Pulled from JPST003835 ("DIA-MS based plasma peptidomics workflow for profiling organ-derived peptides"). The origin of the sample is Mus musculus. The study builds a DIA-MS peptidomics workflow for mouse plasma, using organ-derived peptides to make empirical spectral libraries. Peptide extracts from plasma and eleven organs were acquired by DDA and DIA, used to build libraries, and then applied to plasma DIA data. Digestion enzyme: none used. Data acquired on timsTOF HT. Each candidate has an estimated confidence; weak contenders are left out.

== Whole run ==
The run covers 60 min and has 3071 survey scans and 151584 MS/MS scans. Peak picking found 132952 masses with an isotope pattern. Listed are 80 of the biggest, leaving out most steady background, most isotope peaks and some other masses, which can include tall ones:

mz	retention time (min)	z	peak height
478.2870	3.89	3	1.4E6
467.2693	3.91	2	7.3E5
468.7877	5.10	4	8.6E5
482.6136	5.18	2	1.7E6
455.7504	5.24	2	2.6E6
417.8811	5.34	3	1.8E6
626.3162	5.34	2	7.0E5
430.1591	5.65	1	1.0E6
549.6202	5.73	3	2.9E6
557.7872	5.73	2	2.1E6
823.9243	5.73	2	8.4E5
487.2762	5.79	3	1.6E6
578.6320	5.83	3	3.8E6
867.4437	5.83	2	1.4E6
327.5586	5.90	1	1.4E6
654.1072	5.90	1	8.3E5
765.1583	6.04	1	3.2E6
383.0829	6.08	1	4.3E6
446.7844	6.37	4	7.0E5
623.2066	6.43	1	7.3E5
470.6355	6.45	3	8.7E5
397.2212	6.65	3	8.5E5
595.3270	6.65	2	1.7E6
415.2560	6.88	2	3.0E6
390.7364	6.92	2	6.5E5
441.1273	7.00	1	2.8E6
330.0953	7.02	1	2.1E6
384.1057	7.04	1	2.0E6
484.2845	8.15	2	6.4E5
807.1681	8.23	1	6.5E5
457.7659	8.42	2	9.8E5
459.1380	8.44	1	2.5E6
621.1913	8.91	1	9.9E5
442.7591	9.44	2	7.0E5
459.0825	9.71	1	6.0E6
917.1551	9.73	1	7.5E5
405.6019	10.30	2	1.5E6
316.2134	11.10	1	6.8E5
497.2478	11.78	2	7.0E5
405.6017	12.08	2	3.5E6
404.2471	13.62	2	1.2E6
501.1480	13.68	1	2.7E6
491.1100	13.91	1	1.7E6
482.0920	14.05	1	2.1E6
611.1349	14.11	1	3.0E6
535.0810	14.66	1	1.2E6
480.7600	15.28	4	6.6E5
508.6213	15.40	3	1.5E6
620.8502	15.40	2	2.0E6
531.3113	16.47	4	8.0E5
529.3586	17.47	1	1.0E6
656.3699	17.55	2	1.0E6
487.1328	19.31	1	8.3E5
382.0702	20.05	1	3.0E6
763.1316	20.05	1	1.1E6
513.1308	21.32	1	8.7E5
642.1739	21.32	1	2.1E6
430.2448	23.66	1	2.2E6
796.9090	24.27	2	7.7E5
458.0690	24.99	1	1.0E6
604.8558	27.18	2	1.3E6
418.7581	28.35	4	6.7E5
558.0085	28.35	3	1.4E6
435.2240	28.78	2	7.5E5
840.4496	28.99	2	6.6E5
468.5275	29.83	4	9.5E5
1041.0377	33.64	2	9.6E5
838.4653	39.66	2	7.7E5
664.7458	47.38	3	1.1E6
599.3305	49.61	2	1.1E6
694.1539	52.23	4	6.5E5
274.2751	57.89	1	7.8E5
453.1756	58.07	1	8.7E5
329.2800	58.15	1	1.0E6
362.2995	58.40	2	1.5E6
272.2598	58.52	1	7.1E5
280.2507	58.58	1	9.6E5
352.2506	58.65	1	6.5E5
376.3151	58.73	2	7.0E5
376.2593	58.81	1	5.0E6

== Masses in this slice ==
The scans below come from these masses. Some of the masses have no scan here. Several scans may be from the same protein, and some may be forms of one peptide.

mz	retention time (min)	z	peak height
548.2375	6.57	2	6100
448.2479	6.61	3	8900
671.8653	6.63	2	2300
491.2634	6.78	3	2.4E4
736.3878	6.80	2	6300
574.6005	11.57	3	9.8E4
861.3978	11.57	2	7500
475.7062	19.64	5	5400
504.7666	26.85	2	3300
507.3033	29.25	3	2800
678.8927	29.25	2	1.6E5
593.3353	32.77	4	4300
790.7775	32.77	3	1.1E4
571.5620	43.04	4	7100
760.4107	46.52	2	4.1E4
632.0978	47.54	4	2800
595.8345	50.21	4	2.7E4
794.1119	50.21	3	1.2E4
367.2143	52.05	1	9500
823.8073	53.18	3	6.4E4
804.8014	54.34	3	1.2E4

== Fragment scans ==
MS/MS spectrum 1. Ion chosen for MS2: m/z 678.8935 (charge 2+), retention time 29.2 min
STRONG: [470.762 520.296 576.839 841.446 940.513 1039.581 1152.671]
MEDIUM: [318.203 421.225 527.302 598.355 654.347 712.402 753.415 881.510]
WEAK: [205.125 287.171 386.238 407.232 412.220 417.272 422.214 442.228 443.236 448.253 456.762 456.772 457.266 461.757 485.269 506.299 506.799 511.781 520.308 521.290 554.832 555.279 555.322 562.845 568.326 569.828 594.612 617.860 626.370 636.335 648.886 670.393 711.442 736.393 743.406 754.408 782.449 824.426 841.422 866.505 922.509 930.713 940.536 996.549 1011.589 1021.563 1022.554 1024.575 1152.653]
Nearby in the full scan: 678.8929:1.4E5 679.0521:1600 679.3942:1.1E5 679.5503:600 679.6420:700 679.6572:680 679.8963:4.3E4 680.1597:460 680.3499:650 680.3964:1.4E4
Marked peaks: 318.203 [y3 +IVS]; 417.272 [y4 +V]; 287.171 [b3 +ASK]; 485.269 [b5 +PT]; 598.355 [b6 +L]; 712.402 [b7 +N]; 841.446 [b8 +E]; 421.225 [b8^2]; 940.513 [b9 +V]; 470.762 [b9^2]; 1039.581 [b10 +V]; 520.296 [b10^2]; 1152.671 [b11 +I]; 576.839 [b11^2]; 626.370 [b12^2 +V]; 824.426 [b8-NH3]; 412.220 [b8-H2O^2]; 922.509 [b9-H2O]; 461.757 [b9-H2O^2]; 1021.563 [b10-H2O]; 1022.554 [b10-NH3]; 511.781 [b10-NH3^2]; 568.326 [b11-NH3^2]; 617.860 [b12-NH3^2]; 1011.589 [a10]; 442.228 [int. NEVV]; 555.279 [int. PTLNE]; 654.347 [int. PTLNEV]
Proposed peptides:
- ASKPTLNEVVIVS - 0.99
From: Acetyl-CoA acetyltransferase, mitochondrial (Acat1, Q8QZT1)

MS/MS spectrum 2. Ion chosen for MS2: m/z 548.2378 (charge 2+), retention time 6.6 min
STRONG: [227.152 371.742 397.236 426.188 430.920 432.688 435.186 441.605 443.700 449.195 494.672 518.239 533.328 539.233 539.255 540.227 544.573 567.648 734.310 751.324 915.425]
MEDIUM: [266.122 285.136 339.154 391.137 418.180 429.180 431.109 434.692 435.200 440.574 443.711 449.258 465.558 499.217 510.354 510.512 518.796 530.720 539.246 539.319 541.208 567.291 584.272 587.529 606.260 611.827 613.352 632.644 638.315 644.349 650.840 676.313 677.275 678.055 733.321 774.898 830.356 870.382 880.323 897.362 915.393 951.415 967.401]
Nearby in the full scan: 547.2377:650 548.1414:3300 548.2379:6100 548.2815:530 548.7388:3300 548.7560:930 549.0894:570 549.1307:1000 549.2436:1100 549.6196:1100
Marked peaks: 830.356 [y6]; 967.401 [y7 +H]; 266.122 [b2 +QH]; 429.180 [b3 +Y]; 751.324 [b6 +HQG]; 677.275 [b5-NH3]; 733.321 [b6-H2O]; 734.310 [b6-NH3]; 897.362 [b7-NH3]; 539.233 [precursor-H2O^2]
Proposed peptides:
- QHYHQGYY - 0.95
From: Heterogeneous nuclear ribonucleoprotein U (Hnrnpu, Q8VEK3)

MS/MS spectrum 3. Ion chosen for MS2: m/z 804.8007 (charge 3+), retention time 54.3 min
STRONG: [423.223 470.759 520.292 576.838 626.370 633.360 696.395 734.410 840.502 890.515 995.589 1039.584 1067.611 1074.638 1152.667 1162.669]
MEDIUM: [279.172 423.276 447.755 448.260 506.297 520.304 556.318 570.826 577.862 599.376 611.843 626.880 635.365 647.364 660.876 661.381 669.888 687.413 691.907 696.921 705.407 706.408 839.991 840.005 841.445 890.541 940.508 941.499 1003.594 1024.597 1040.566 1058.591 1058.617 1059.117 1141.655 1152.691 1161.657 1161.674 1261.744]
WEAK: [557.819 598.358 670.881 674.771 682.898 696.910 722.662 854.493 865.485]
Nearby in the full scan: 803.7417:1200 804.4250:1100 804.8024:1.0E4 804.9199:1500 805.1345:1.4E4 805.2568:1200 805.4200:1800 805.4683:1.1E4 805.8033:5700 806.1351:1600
Against scan 1, this peptide measures about 1055.61 Da heavier. The peaks in common include that scan's b8, b9, b9^2, b10, b10^2, b11, b11^2 and b12^2.
Marked peaks: 279.172 [y2 +FL]; 423.223 [y4 +GS]; 633.360 [y6 +PI]; 734.410 [y7 +T]; 890.515 [y8 +R]; 1003.594 [y9 +I]; 1074.638 [y10 +A]; 1161.657 [y11 +S]; 687.413 [y13^2 +IV]; 598.358 [b6]; 841.445 [b8 +NE]; 940.508 [b9 +V]; 470.759 [b9^2]; 1039.584 [b10 +V]; 520.292 [b10^2]; 1152.667 [b11 +I]; 576.838 [b11^2]; 626.370 [b12^2 +V]; 669.888 [b13^2 +S]; 705.407 [b14^2 +A]; 839.991 [b16^2 +IR]; 995.589 [b19^2 +TPI]; 1067.611 [b21^2 +GS]; 1162.669 [y22-NH3^2]; 660.876 [b13-H2O^2]; 661.381 [b13-NH3^2]; 696.395 [b14-H2O^2]; 1058.617 [b21-H2O^2]; 1059.117 [b21-NH3^2]
Proposed peptides:
- ASKPTLNEVVIVSAIRTPIGSFL - 0.99
From: Acetyl-CoA acetyltransferase, mitochondrial (Acat1, Q8QZT1)

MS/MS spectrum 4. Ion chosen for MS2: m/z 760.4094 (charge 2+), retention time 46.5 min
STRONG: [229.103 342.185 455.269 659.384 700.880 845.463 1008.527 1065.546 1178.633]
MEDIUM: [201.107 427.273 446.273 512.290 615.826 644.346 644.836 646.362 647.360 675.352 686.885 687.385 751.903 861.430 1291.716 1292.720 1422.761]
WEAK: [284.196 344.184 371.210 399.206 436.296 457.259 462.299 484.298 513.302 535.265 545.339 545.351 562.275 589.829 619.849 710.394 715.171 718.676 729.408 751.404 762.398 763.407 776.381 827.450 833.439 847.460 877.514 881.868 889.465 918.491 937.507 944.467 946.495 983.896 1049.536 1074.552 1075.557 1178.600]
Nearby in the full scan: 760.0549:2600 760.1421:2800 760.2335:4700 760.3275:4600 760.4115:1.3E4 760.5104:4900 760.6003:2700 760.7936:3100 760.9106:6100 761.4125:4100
Marked peaks: 446.273 [y4]; 545.339 [y5 +V]; 659.384 [y6 +N]; 845.463 [y7 +W]; 1008.527 [y8 +Y]; 1065.546 [y9 +G]; 1178.633 [y10 +L]; 1291.716 [y11 +I]; 646.362 [y11^2]; 1422.761 [y12 +M]; 229.103 [b2 +PM]; 342.185 [b3 +I]; 455.269 [b4 +L]; 512.290 [b5 +G]; 675.352 [b6 +Y]; 861.430 [b7 +W]; 1074.552 [b9 +NV]; 615.826 [b10^2 +R]; 700.880 [b12^2 +GL]; 827.450 [y7-H2O]; 201.107 [a2]; 427.273 [a4]; 484.298 [a5]; 647.360 [a6]; 833.439 [a7]; 751.404 [precursor-H2O^2]; 284.196 [int. ILG]; 1075.557 [b9 M+1]; 1292.720 [y11 M+1]
Proposed peptides:
- PMILGYWNVRGLT - 0.99
From: Glutathione S-transferase Mu 1 (Gstm1, P10649)

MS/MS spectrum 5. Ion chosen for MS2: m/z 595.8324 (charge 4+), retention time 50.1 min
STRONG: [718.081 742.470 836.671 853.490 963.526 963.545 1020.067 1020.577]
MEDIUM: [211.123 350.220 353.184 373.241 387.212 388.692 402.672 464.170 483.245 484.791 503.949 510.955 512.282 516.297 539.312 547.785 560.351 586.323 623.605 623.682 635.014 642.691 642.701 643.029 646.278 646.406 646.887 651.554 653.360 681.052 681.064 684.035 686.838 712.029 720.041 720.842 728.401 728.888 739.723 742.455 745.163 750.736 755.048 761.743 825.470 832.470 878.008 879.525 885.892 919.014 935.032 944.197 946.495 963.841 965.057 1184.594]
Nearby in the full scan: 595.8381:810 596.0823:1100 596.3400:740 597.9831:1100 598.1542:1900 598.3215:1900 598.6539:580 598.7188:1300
Marked peaks: 742.470 [y6]; 879.525 [y7 +H]; 853.490 [y14^2]; 935.032 [y15^2 +Y]; 623.682 [y15^3]; 963.526 [y16^2 +G]; 642.691 [y16^3]; 1020.067 [y17^2 +L]; 718.081 [y18^3 +I]; 512.282 [b5]; 963.545 [y8-NH3]; 643.029 [y16^3 M+1]; 1020.577 [y17^2 M+1]
Proposed peptides:
- PMILGYWNVRGLTHPIRMLL - 0.90
From: Glutathione S-transferase Mu 1 (Gstm1, P10649)

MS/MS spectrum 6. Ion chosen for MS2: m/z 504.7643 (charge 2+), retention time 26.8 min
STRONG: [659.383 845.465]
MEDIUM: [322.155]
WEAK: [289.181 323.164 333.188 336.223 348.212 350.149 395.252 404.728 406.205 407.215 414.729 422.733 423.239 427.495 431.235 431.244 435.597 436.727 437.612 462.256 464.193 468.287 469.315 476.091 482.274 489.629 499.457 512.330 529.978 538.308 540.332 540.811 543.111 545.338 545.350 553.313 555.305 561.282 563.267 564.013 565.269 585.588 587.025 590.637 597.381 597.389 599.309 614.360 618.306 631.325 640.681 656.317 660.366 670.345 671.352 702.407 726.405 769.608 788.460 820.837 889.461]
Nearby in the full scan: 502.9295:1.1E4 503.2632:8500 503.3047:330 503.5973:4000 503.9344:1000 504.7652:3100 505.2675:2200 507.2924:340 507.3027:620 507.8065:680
Compared with scan 4, the neutral mass is about 511.29 Da lighter. The peaks in common include that scan's y5, y6 and y7. Moved by the same mass: that scan's b7 to 350.149 (b2 here), b9 to 563.267 (b4 here).
Marked peaks: 545.338 [y5]; 659.383 [y6 +N]; 845.465 [y7 +W]; 423.239 [y7^2]; 350.149 [b2 +YW]; 464.193 [b3 +N]; 563.267 [b4 +V]; 889.461 [b7 +RGL]; 414.729 [y7-NH3^2]; 436.727 [b7-NH3^2]; 322.155 [a2]
Proposed peptides:
- YWNVRGLT - 0.90
From: Glutathione S-transferase Mu 1 (Gstm1, P10649)

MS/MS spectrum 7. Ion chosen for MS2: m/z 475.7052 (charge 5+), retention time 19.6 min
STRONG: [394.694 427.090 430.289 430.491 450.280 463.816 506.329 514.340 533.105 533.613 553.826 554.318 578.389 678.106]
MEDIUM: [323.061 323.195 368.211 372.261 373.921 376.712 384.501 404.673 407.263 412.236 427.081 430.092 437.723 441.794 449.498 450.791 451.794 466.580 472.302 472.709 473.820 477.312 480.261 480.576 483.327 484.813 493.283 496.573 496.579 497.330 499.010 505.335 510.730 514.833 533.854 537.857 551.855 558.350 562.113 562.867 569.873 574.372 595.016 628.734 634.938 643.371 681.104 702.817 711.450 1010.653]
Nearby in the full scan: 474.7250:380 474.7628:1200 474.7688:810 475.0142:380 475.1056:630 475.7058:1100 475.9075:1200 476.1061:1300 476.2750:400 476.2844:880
Marked peaks: 463.816 [y8^2]; 514.340 [y9^2 +T]; 578.389 [y10^2 +K]; 634.938 [y11^2 +I]; 430.092 [y18^5]; 553.826 [b9^2]; 1010.653 [y9-NH3]; 505.335 [y9-H2O^2]; 569.873 [y10-NH3^2]; 472.302 [precursor-NH3^5]; 483.327 [int. QIKI]; 430.289 [y18^5 M+1]; 430.491 [y18^5 M+2]
Proposed peptides:
- (ac)-ADPRVRQIKIKTGVVRRLVK - 0.60
From: Tubulin-specific chaperone A (Tbca, P48428), if the peptide is right

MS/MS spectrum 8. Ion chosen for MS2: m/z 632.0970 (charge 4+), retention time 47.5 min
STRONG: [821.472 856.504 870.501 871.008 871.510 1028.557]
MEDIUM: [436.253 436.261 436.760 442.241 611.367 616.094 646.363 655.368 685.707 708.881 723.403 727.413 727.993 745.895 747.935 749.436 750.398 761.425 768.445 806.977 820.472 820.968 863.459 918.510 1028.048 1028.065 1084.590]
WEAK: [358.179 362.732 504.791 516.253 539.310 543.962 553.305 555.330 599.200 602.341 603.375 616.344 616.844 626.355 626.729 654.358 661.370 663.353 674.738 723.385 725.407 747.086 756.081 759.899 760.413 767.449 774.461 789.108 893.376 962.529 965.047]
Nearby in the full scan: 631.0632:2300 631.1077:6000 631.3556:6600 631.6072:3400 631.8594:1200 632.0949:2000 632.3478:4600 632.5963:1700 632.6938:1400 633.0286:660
Marked peaks: 661.370 [y5]; 774.461 [y6 +I]; 871.510 [y7 +P]; 436.261 [y7^2]; 504.791 [y8^2 +H]; 1028.048 [y17^2]; 685.707 [y17^3]; 1084.590 [y18^2 +L]; 723.403 [y18^3]; 358.179 [b3 +PM(ox)I]; 708.881 [b12^2]; 750.398 [b13-H2O^2]; 616.094 [precursor-CH4SO^4]; 616.344 [precursor-CH4SO^4 M+1]
Proposed peptides:
- PM(ox)ILGYWNVRGLTHPIRMLLE - 0.90
From: Glutathione S-transferase Mu 1 (Gstm1, P10649)

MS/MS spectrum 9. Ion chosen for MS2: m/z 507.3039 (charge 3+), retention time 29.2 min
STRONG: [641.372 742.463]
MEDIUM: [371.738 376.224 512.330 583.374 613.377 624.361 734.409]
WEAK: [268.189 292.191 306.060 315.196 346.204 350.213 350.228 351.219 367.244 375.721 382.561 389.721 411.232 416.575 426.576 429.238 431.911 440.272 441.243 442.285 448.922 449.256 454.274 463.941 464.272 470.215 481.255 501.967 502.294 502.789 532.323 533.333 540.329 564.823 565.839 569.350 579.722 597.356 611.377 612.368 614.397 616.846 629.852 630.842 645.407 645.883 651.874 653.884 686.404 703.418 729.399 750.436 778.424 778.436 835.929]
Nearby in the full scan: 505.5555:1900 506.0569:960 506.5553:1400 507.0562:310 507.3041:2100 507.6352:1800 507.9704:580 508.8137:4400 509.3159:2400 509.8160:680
Marked peaks: 376.224 [y3 +MLL]; 532.323 [y4 +R]; 645.407 [y5 +I]; 742.463 [y6 +P]; 371.738 [y6^2]; 440.272 [y7^2 +H]; 653.884 [y11^2]; 703.418 [y12^2 +V]; 540.329 [b5]; 641.372 [b6 +T]; 778.436 [b7 +H]; 389.721 [b7^2]; 429.238 [b8-H2O^2]; 629.852 [b11-NH3^2]; 512.330 [a5]; 613.377 [a6]; 750.436 [a7]; 367.244 [int. PIR]
Proposed peptides:
- NVRGLTHPIRMLL - 0.99
From: Glutathione S-transferase Mu 1 (Gstm1, P10649)

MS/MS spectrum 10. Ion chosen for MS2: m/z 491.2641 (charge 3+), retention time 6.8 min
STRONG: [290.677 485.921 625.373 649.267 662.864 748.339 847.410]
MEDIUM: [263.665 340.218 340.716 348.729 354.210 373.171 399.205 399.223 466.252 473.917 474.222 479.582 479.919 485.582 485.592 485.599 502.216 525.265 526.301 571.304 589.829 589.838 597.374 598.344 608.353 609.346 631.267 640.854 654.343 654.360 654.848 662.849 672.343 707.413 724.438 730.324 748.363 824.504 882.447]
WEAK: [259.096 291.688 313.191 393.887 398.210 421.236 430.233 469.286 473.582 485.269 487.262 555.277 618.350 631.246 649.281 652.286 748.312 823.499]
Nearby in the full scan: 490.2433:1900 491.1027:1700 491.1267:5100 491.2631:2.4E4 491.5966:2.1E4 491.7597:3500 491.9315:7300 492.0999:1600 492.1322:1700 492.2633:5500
Marked peaks: 649.267 [y5]; 748.339 [y6 +V]; 847.410 [y7 +V]; 672.343 [y12^2]; 526.301 [b5]; 625.373 [b6 +V]; 313.191 [b6^2]; 724.438 [b7 +V]; 823.499 [b8 +V]; 598.344 [b11^2 +KED]; 662.864 [b12^2 +E]; 259.096 [y2-H2O]; 631.267 [y5-H2O]; 730.324 [y6-H2O]; 608.353 [b6-NH3]; 707.413 [b7-NH3]; 354.210 [b7-NH3^2]; 589.829 [b11-NH3^2]; 654.343 [b12-NH3^2]; 597.374 [a6]; 485.582 [precursor-NH3^3]; 502.216 [int. KEDE]; 654.848 [b12-NH3^2 M+1]
Proposed peptides:
- KGKPDVVVKEDEE - 0.99
From: Acetyl-CoA acetyltransferase, mitochondrial (Acat1, Q8QZT1)

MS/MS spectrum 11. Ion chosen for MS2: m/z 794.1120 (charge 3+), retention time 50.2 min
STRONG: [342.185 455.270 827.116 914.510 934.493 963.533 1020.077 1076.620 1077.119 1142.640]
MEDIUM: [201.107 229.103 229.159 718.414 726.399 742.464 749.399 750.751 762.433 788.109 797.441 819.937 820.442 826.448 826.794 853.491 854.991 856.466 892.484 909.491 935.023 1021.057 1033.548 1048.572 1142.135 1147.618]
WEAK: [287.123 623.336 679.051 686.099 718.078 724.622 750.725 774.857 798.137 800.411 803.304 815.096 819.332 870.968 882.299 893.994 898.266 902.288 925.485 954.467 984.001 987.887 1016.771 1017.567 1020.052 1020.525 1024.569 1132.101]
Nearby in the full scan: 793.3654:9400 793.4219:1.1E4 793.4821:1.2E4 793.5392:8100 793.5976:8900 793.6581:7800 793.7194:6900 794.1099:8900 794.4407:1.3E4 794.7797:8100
The same neutral mass as scan 5, at another charge and at about the same time. Shared peaks include scan 5's y6, y14^2, y15^2, y16^2, y17^2 and y18^3.
Marked peaks: 742.464 [y6]; 853.491 [y14^2]; 935.023 [y15^2 +Y]; 963.533 [y16^2 +G]; 1020.077 [y17^2 +L]; 1076.620 [y18^2 +I]; 718.078 [y18^3]; 1142.135 [y19^2 +M]; 229.103 [b2 +PM]; 342.185 [b3 +I]; 455.270 [b4 +L]; 819.937 [b14^2]; 201.107 [a2]; 788.109 [precursor-H2O^3]; 718.414 [y18^3 M+1]; 820.442 [b14^2 M+1]; 1077.119 [y18^2 M+1]
Proposed peptides:
- PMILGYWNVRGLTHPIRMLL - 0.90
From: Glutathione S-transferase Mu 1 (Gstm1, P10649)

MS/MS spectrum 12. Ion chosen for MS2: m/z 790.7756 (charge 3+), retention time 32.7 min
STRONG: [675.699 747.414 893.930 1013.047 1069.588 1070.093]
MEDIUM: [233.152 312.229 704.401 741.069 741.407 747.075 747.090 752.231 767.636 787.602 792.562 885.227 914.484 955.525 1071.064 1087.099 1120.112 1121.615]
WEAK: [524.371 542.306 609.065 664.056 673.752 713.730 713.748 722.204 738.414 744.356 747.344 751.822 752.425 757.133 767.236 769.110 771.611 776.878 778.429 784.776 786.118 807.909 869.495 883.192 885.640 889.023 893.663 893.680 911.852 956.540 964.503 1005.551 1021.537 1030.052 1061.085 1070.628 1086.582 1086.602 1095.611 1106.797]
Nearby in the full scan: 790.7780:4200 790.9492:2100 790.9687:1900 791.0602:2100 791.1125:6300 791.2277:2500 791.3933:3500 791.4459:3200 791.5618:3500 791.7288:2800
Marked peaks: 233.152 [y2 +TI]; 1030.052 [y18^2]; 1086.602 [y19^2 +L]; 312.229 [b3 +VVL]; 524.371 [b5 +LV]; 869.495 [b15^2]; 955.525 [b17^2 +TA]; 1013.047 [b18^2 +D]; 1069.588 [b19^2 +I]; 1120.112 [b20^2 +T]; 964.503 [y17-H2O^2]; 1021.537 [y18-NH3^2]; 1061.085 [b19-NH3^2]; 784.776 [precursor-H2O^3]; 1070.093 [b19^2 M+1]; 1087.099 [y19^2 M+1]
Proposed peptides:
- VVLLVINHKYRNSSNTADITI - 0.90
From: Cell cycle control protein 50A (Tmem30a, Q8VEK0)

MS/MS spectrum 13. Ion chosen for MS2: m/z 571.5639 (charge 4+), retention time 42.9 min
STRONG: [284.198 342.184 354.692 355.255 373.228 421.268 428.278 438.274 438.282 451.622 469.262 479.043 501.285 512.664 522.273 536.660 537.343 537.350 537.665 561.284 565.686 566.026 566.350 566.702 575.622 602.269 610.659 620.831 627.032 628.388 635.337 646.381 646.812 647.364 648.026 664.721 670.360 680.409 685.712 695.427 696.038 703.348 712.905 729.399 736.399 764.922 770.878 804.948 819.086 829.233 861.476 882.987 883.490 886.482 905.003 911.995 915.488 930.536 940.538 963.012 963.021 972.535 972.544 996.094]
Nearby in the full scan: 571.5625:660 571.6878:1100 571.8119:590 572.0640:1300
Compared with scan 5, this peptide measures about 97.07 Da lighter. Moved by the same mass, divided by the ion's charge: that scan's y14^2 to 804.948 (y13^2 here), y15^2 to 886.482 (y14^2 here), y18^3 to 685.712 (y17^3 here).
Marked peaks: 883.490 [y7]; 804.948 [y13^2]; 886.482 [y14^2 +Y]; 648.026 [y16^3 +LG]; 685.712 [y17^3 +I]; 729.399 [y18^3 +M]; 342.184 [b3 +PMI]; 646.381 [y11-NH3^2]; 963.012 [y16-NH3^2]; 635.337 [b11-H2O^2]
Proposed peptides:
- PMILGYWNVRGLTHPIRM(ox)L - 0.90
From: Glutathione S-transferase Mu 1 (Gstm1, P10649)

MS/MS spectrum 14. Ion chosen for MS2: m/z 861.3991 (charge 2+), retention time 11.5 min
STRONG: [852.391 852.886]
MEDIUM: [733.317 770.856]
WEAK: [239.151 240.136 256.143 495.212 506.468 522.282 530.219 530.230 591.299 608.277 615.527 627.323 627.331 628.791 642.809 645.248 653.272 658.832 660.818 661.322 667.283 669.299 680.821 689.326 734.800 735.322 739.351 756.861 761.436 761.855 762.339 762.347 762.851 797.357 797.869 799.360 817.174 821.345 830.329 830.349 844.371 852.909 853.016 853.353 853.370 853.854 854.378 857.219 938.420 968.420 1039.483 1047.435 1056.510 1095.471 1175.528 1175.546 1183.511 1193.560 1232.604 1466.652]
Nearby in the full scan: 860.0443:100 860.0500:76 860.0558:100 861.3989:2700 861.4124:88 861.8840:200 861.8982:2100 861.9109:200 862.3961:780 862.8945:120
Marked peaks: 530.230 [y4]; 667.283 [y5 +H]; 830.349 [y6 +Y]; 1095.471 [y8 +QH]; 733.317 [y11^2 +PWS]; 797.357 [y12^2 +K]; 627.323 [b5]; 660.818 [b10^2]; 689.326 [b11^2 +G]; 770.856 [b12^2 +Y]; 239.151 [b2-H2O]; 240.136 [b2-NH3]; 522.282 [b4-H2O]; 1175.546 [b9-NH3]; 680.821 [b11-NH3^2]; 761.855 [b12-H2O^2]; 762.347 [b12-NH3^2]; 852.391 [precursor-H2O^2]; 852.886 [precursor-NH3^2]; 762.851 [b12-NH3^2 M+1]
Proposed peptides:
- QKPWSQHYHQGYY - 0.99
From: Heterogeneous nuclear ribonucleoprotein U (Hnrnpu, Q8VEK3)

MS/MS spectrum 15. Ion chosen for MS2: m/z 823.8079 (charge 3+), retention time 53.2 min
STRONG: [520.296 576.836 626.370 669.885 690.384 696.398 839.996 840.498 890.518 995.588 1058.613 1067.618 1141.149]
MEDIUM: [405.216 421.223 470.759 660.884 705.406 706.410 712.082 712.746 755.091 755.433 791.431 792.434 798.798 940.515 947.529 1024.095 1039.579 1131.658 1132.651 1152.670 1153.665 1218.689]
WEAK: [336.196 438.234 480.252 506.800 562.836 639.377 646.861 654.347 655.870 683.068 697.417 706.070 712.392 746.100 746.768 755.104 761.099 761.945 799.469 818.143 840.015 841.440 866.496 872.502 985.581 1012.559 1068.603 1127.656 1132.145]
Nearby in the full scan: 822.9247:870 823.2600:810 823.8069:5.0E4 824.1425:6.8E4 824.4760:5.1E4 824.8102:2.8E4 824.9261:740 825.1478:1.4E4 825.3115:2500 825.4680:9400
Relative to scan 3, the neutral mass is about 57.02 Da heavier. Shared peaks include that scan's b11, b11^2, b12^2, b13^2, b14^2, b16^2, b19^2 and b21^2. Shifted by that mass: scan 3's y2 to 336.196 (y3 here), y4 to 480.252 (y5 here), y6 to 690.384 (y7 here), y7 to 791.431 (y8 here), y8 to 947.529 (y9 here).
Marked peaks: 336.196 [y3 +FLG]; 480.252 [y5 +GS]; 690.384 [y7 +PI]; 791.431 [y8 +T]; 947.529 [y9 +R]; 1131.658 [y11 +AI]; 1218.689 [y12 +S]; 712.392 [b7]; 841.440 [b8 +E]; 421.223 [b8^2]; 940.515 [b9 +V]; 470.759 [b9^2]; 1039.579 [b10 +V]; 520.296 [b10^2]; 1152.670 [b11 +I]; 576.836 [b11^2]; 626.370 [b12^2 +V]; 669.885 [b13^2 +S]; 705.406 [b14^2 +A]; 761.945 [b15^2 +I]; 839.996 [b16^2 +R]; 890.518 [b17^2 +T]; 995.588 [b19^2 +PI]; 1024.095 [b20^2 +G]; 1067.618 [b21^2 +S]; 1141.149 [b22^2 +F]; 405.216 [y4-H2O]; 660.884 [b13-H2O^2]; 696.398 [b14-H2O^2]; 1058.613 [b21-H2O^2]; 1132.145 [b22-H2O^2]; 1132.651 [b22-NH3^2]; 818.143 [precursor-NH3^3]; 654.347 [int. PTLNEV]; 840.498 [b16^2 M+1]; 1153.665 [b11 M+1]
Proposed peptides:
- ASKPTLNEVVIVSAIRTPIGSFLG - 0.99
From: Acetyl-CoA acetyltransferase, mitochondrial (Acat1, Q8QZT1)

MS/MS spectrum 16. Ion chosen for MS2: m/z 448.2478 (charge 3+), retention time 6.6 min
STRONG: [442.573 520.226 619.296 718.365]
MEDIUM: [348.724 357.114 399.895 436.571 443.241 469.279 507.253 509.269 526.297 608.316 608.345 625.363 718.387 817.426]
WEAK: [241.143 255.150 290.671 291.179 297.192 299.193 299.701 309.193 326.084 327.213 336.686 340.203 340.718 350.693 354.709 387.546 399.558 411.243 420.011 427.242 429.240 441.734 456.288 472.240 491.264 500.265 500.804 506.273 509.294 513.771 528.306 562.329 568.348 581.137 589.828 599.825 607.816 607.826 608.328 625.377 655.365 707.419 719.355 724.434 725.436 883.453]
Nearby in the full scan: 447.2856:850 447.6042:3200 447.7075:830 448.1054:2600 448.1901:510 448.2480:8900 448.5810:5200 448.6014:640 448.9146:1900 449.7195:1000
Relative to scan 10, the neutral mass is about 129.05 Da lighter. Recurring here: scan 10's b5, b6 and b7. Moved by the same mass, divided by the ion's charge: that scan's y5 to 520.226 (y4 here), y6 to 619.296 (y5 here), y7 to 718.365 (y6 here), y12^2 to 607.816 (y11^2 here).
Marked peaks: 520.226 [y4]; 619.296 [y5 +V]; 718.365 [y6 +V]; 817.426 [y7 +V]; 607.816 [y11^2]; 526.297 [b5]; 625.363 [b6 +V]; 724.434 [b7 +V]; 297.192 [b3-NH3]; 509.269 [b5-NH3]; 608.345 [b6-NH3]; 707.419 [b7-NH3]; 589.828 [b11-NH3^2]; 442.573 [precursor-NH3^3]; 472.240 [int. VKED]
Proposed peptides:
- KGKPDVVVKEDE - 0.90
From: Acetyl-CoA acetyltransferase, mitochondrial (Acat1, Q8QZT1)

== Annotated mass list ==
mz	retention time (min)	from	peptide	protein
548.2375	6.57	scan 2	QHYHQGYY	Hnrnpu
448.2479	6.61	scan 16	KGKPDVVVKEDE	Acat1
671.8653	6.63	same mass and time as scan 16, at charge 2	KGKPDVVVKEDE	Acat1
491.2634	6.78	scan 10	KGKPDVVVKEDEE	Acat1
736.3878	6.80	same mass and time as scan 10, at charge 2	KGKPDVVVKEDEE	Acat1
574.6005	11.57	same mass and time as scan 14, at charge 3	QKPWSQHYHQGYY	Hnrnpu
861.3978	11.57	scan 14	QKPWSQHYHQGYY	Hnrnpu
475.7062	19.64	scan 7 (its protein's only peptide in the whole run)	(ac)-ADPRVRQIKIKTGVVRRLVK (uncertain)	Tbca, if the peptide is right (rests on one peptide)
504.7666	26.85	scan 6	YWNVRGLT	Gstm1
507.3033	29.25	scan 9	NVRGLTHPIRMLL	Gstm1
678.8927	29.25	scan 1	ASKPTLNEVVIVS	Acat1
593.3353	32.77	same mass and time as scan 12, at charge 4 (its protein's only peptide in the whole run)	VVLLVINHKYRNSSNTADITI	Tmem30a (rests on one peptide)
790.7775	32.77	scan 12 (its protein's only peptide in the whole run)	VVLLVINHKYRNSSNTADITI	Tmem30a (rests on one peptide)
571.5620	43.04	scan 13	PMILGYWNVRGLTHPIRM(ox)L	Gstm1
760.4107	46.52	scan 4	PMILGYWNVRGLT	Gstm1
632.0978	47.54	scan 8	PM(ox)ILGYWNVRGLTHPIRMLLE	Gstm1
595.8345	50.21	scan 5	PMILGYWNVRGLTHPIRMLL	Gstm1
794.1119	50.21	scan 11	PMILGYWNVRGLTHPIRMLL	Gstm1
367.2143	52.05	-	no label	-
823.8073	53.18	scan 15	ASKPTLNEVVIVSAIRTPIGSFLG	Acat1
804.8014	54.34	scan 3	ASKPTLNEVVIVSAIRTPIGSFL	Acat1

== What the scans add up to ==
- Scans 1, 3, 10, 15 and 16: 5 peptides of Acetyl-CoA acetyltransferase, mitochondrial (Acat1, Q8QZT1). These scans cover residues 31-54 and 240-252 of its 424 residues.
- Scans 2 and 14: 2 peptides of Heterogeneous nuclear ribonucleoprotein U (Hnrnpu, Q8VEK3). These scans cover residues 788-800 of its 800 residues.
- Scans 4, 5, 6, 8, 9, 11 and 13: 6 peptides of Glutathione S-transferase Mu 1 (Gstm1, P10649). These scans cover residues 2-22 of its 218 residues.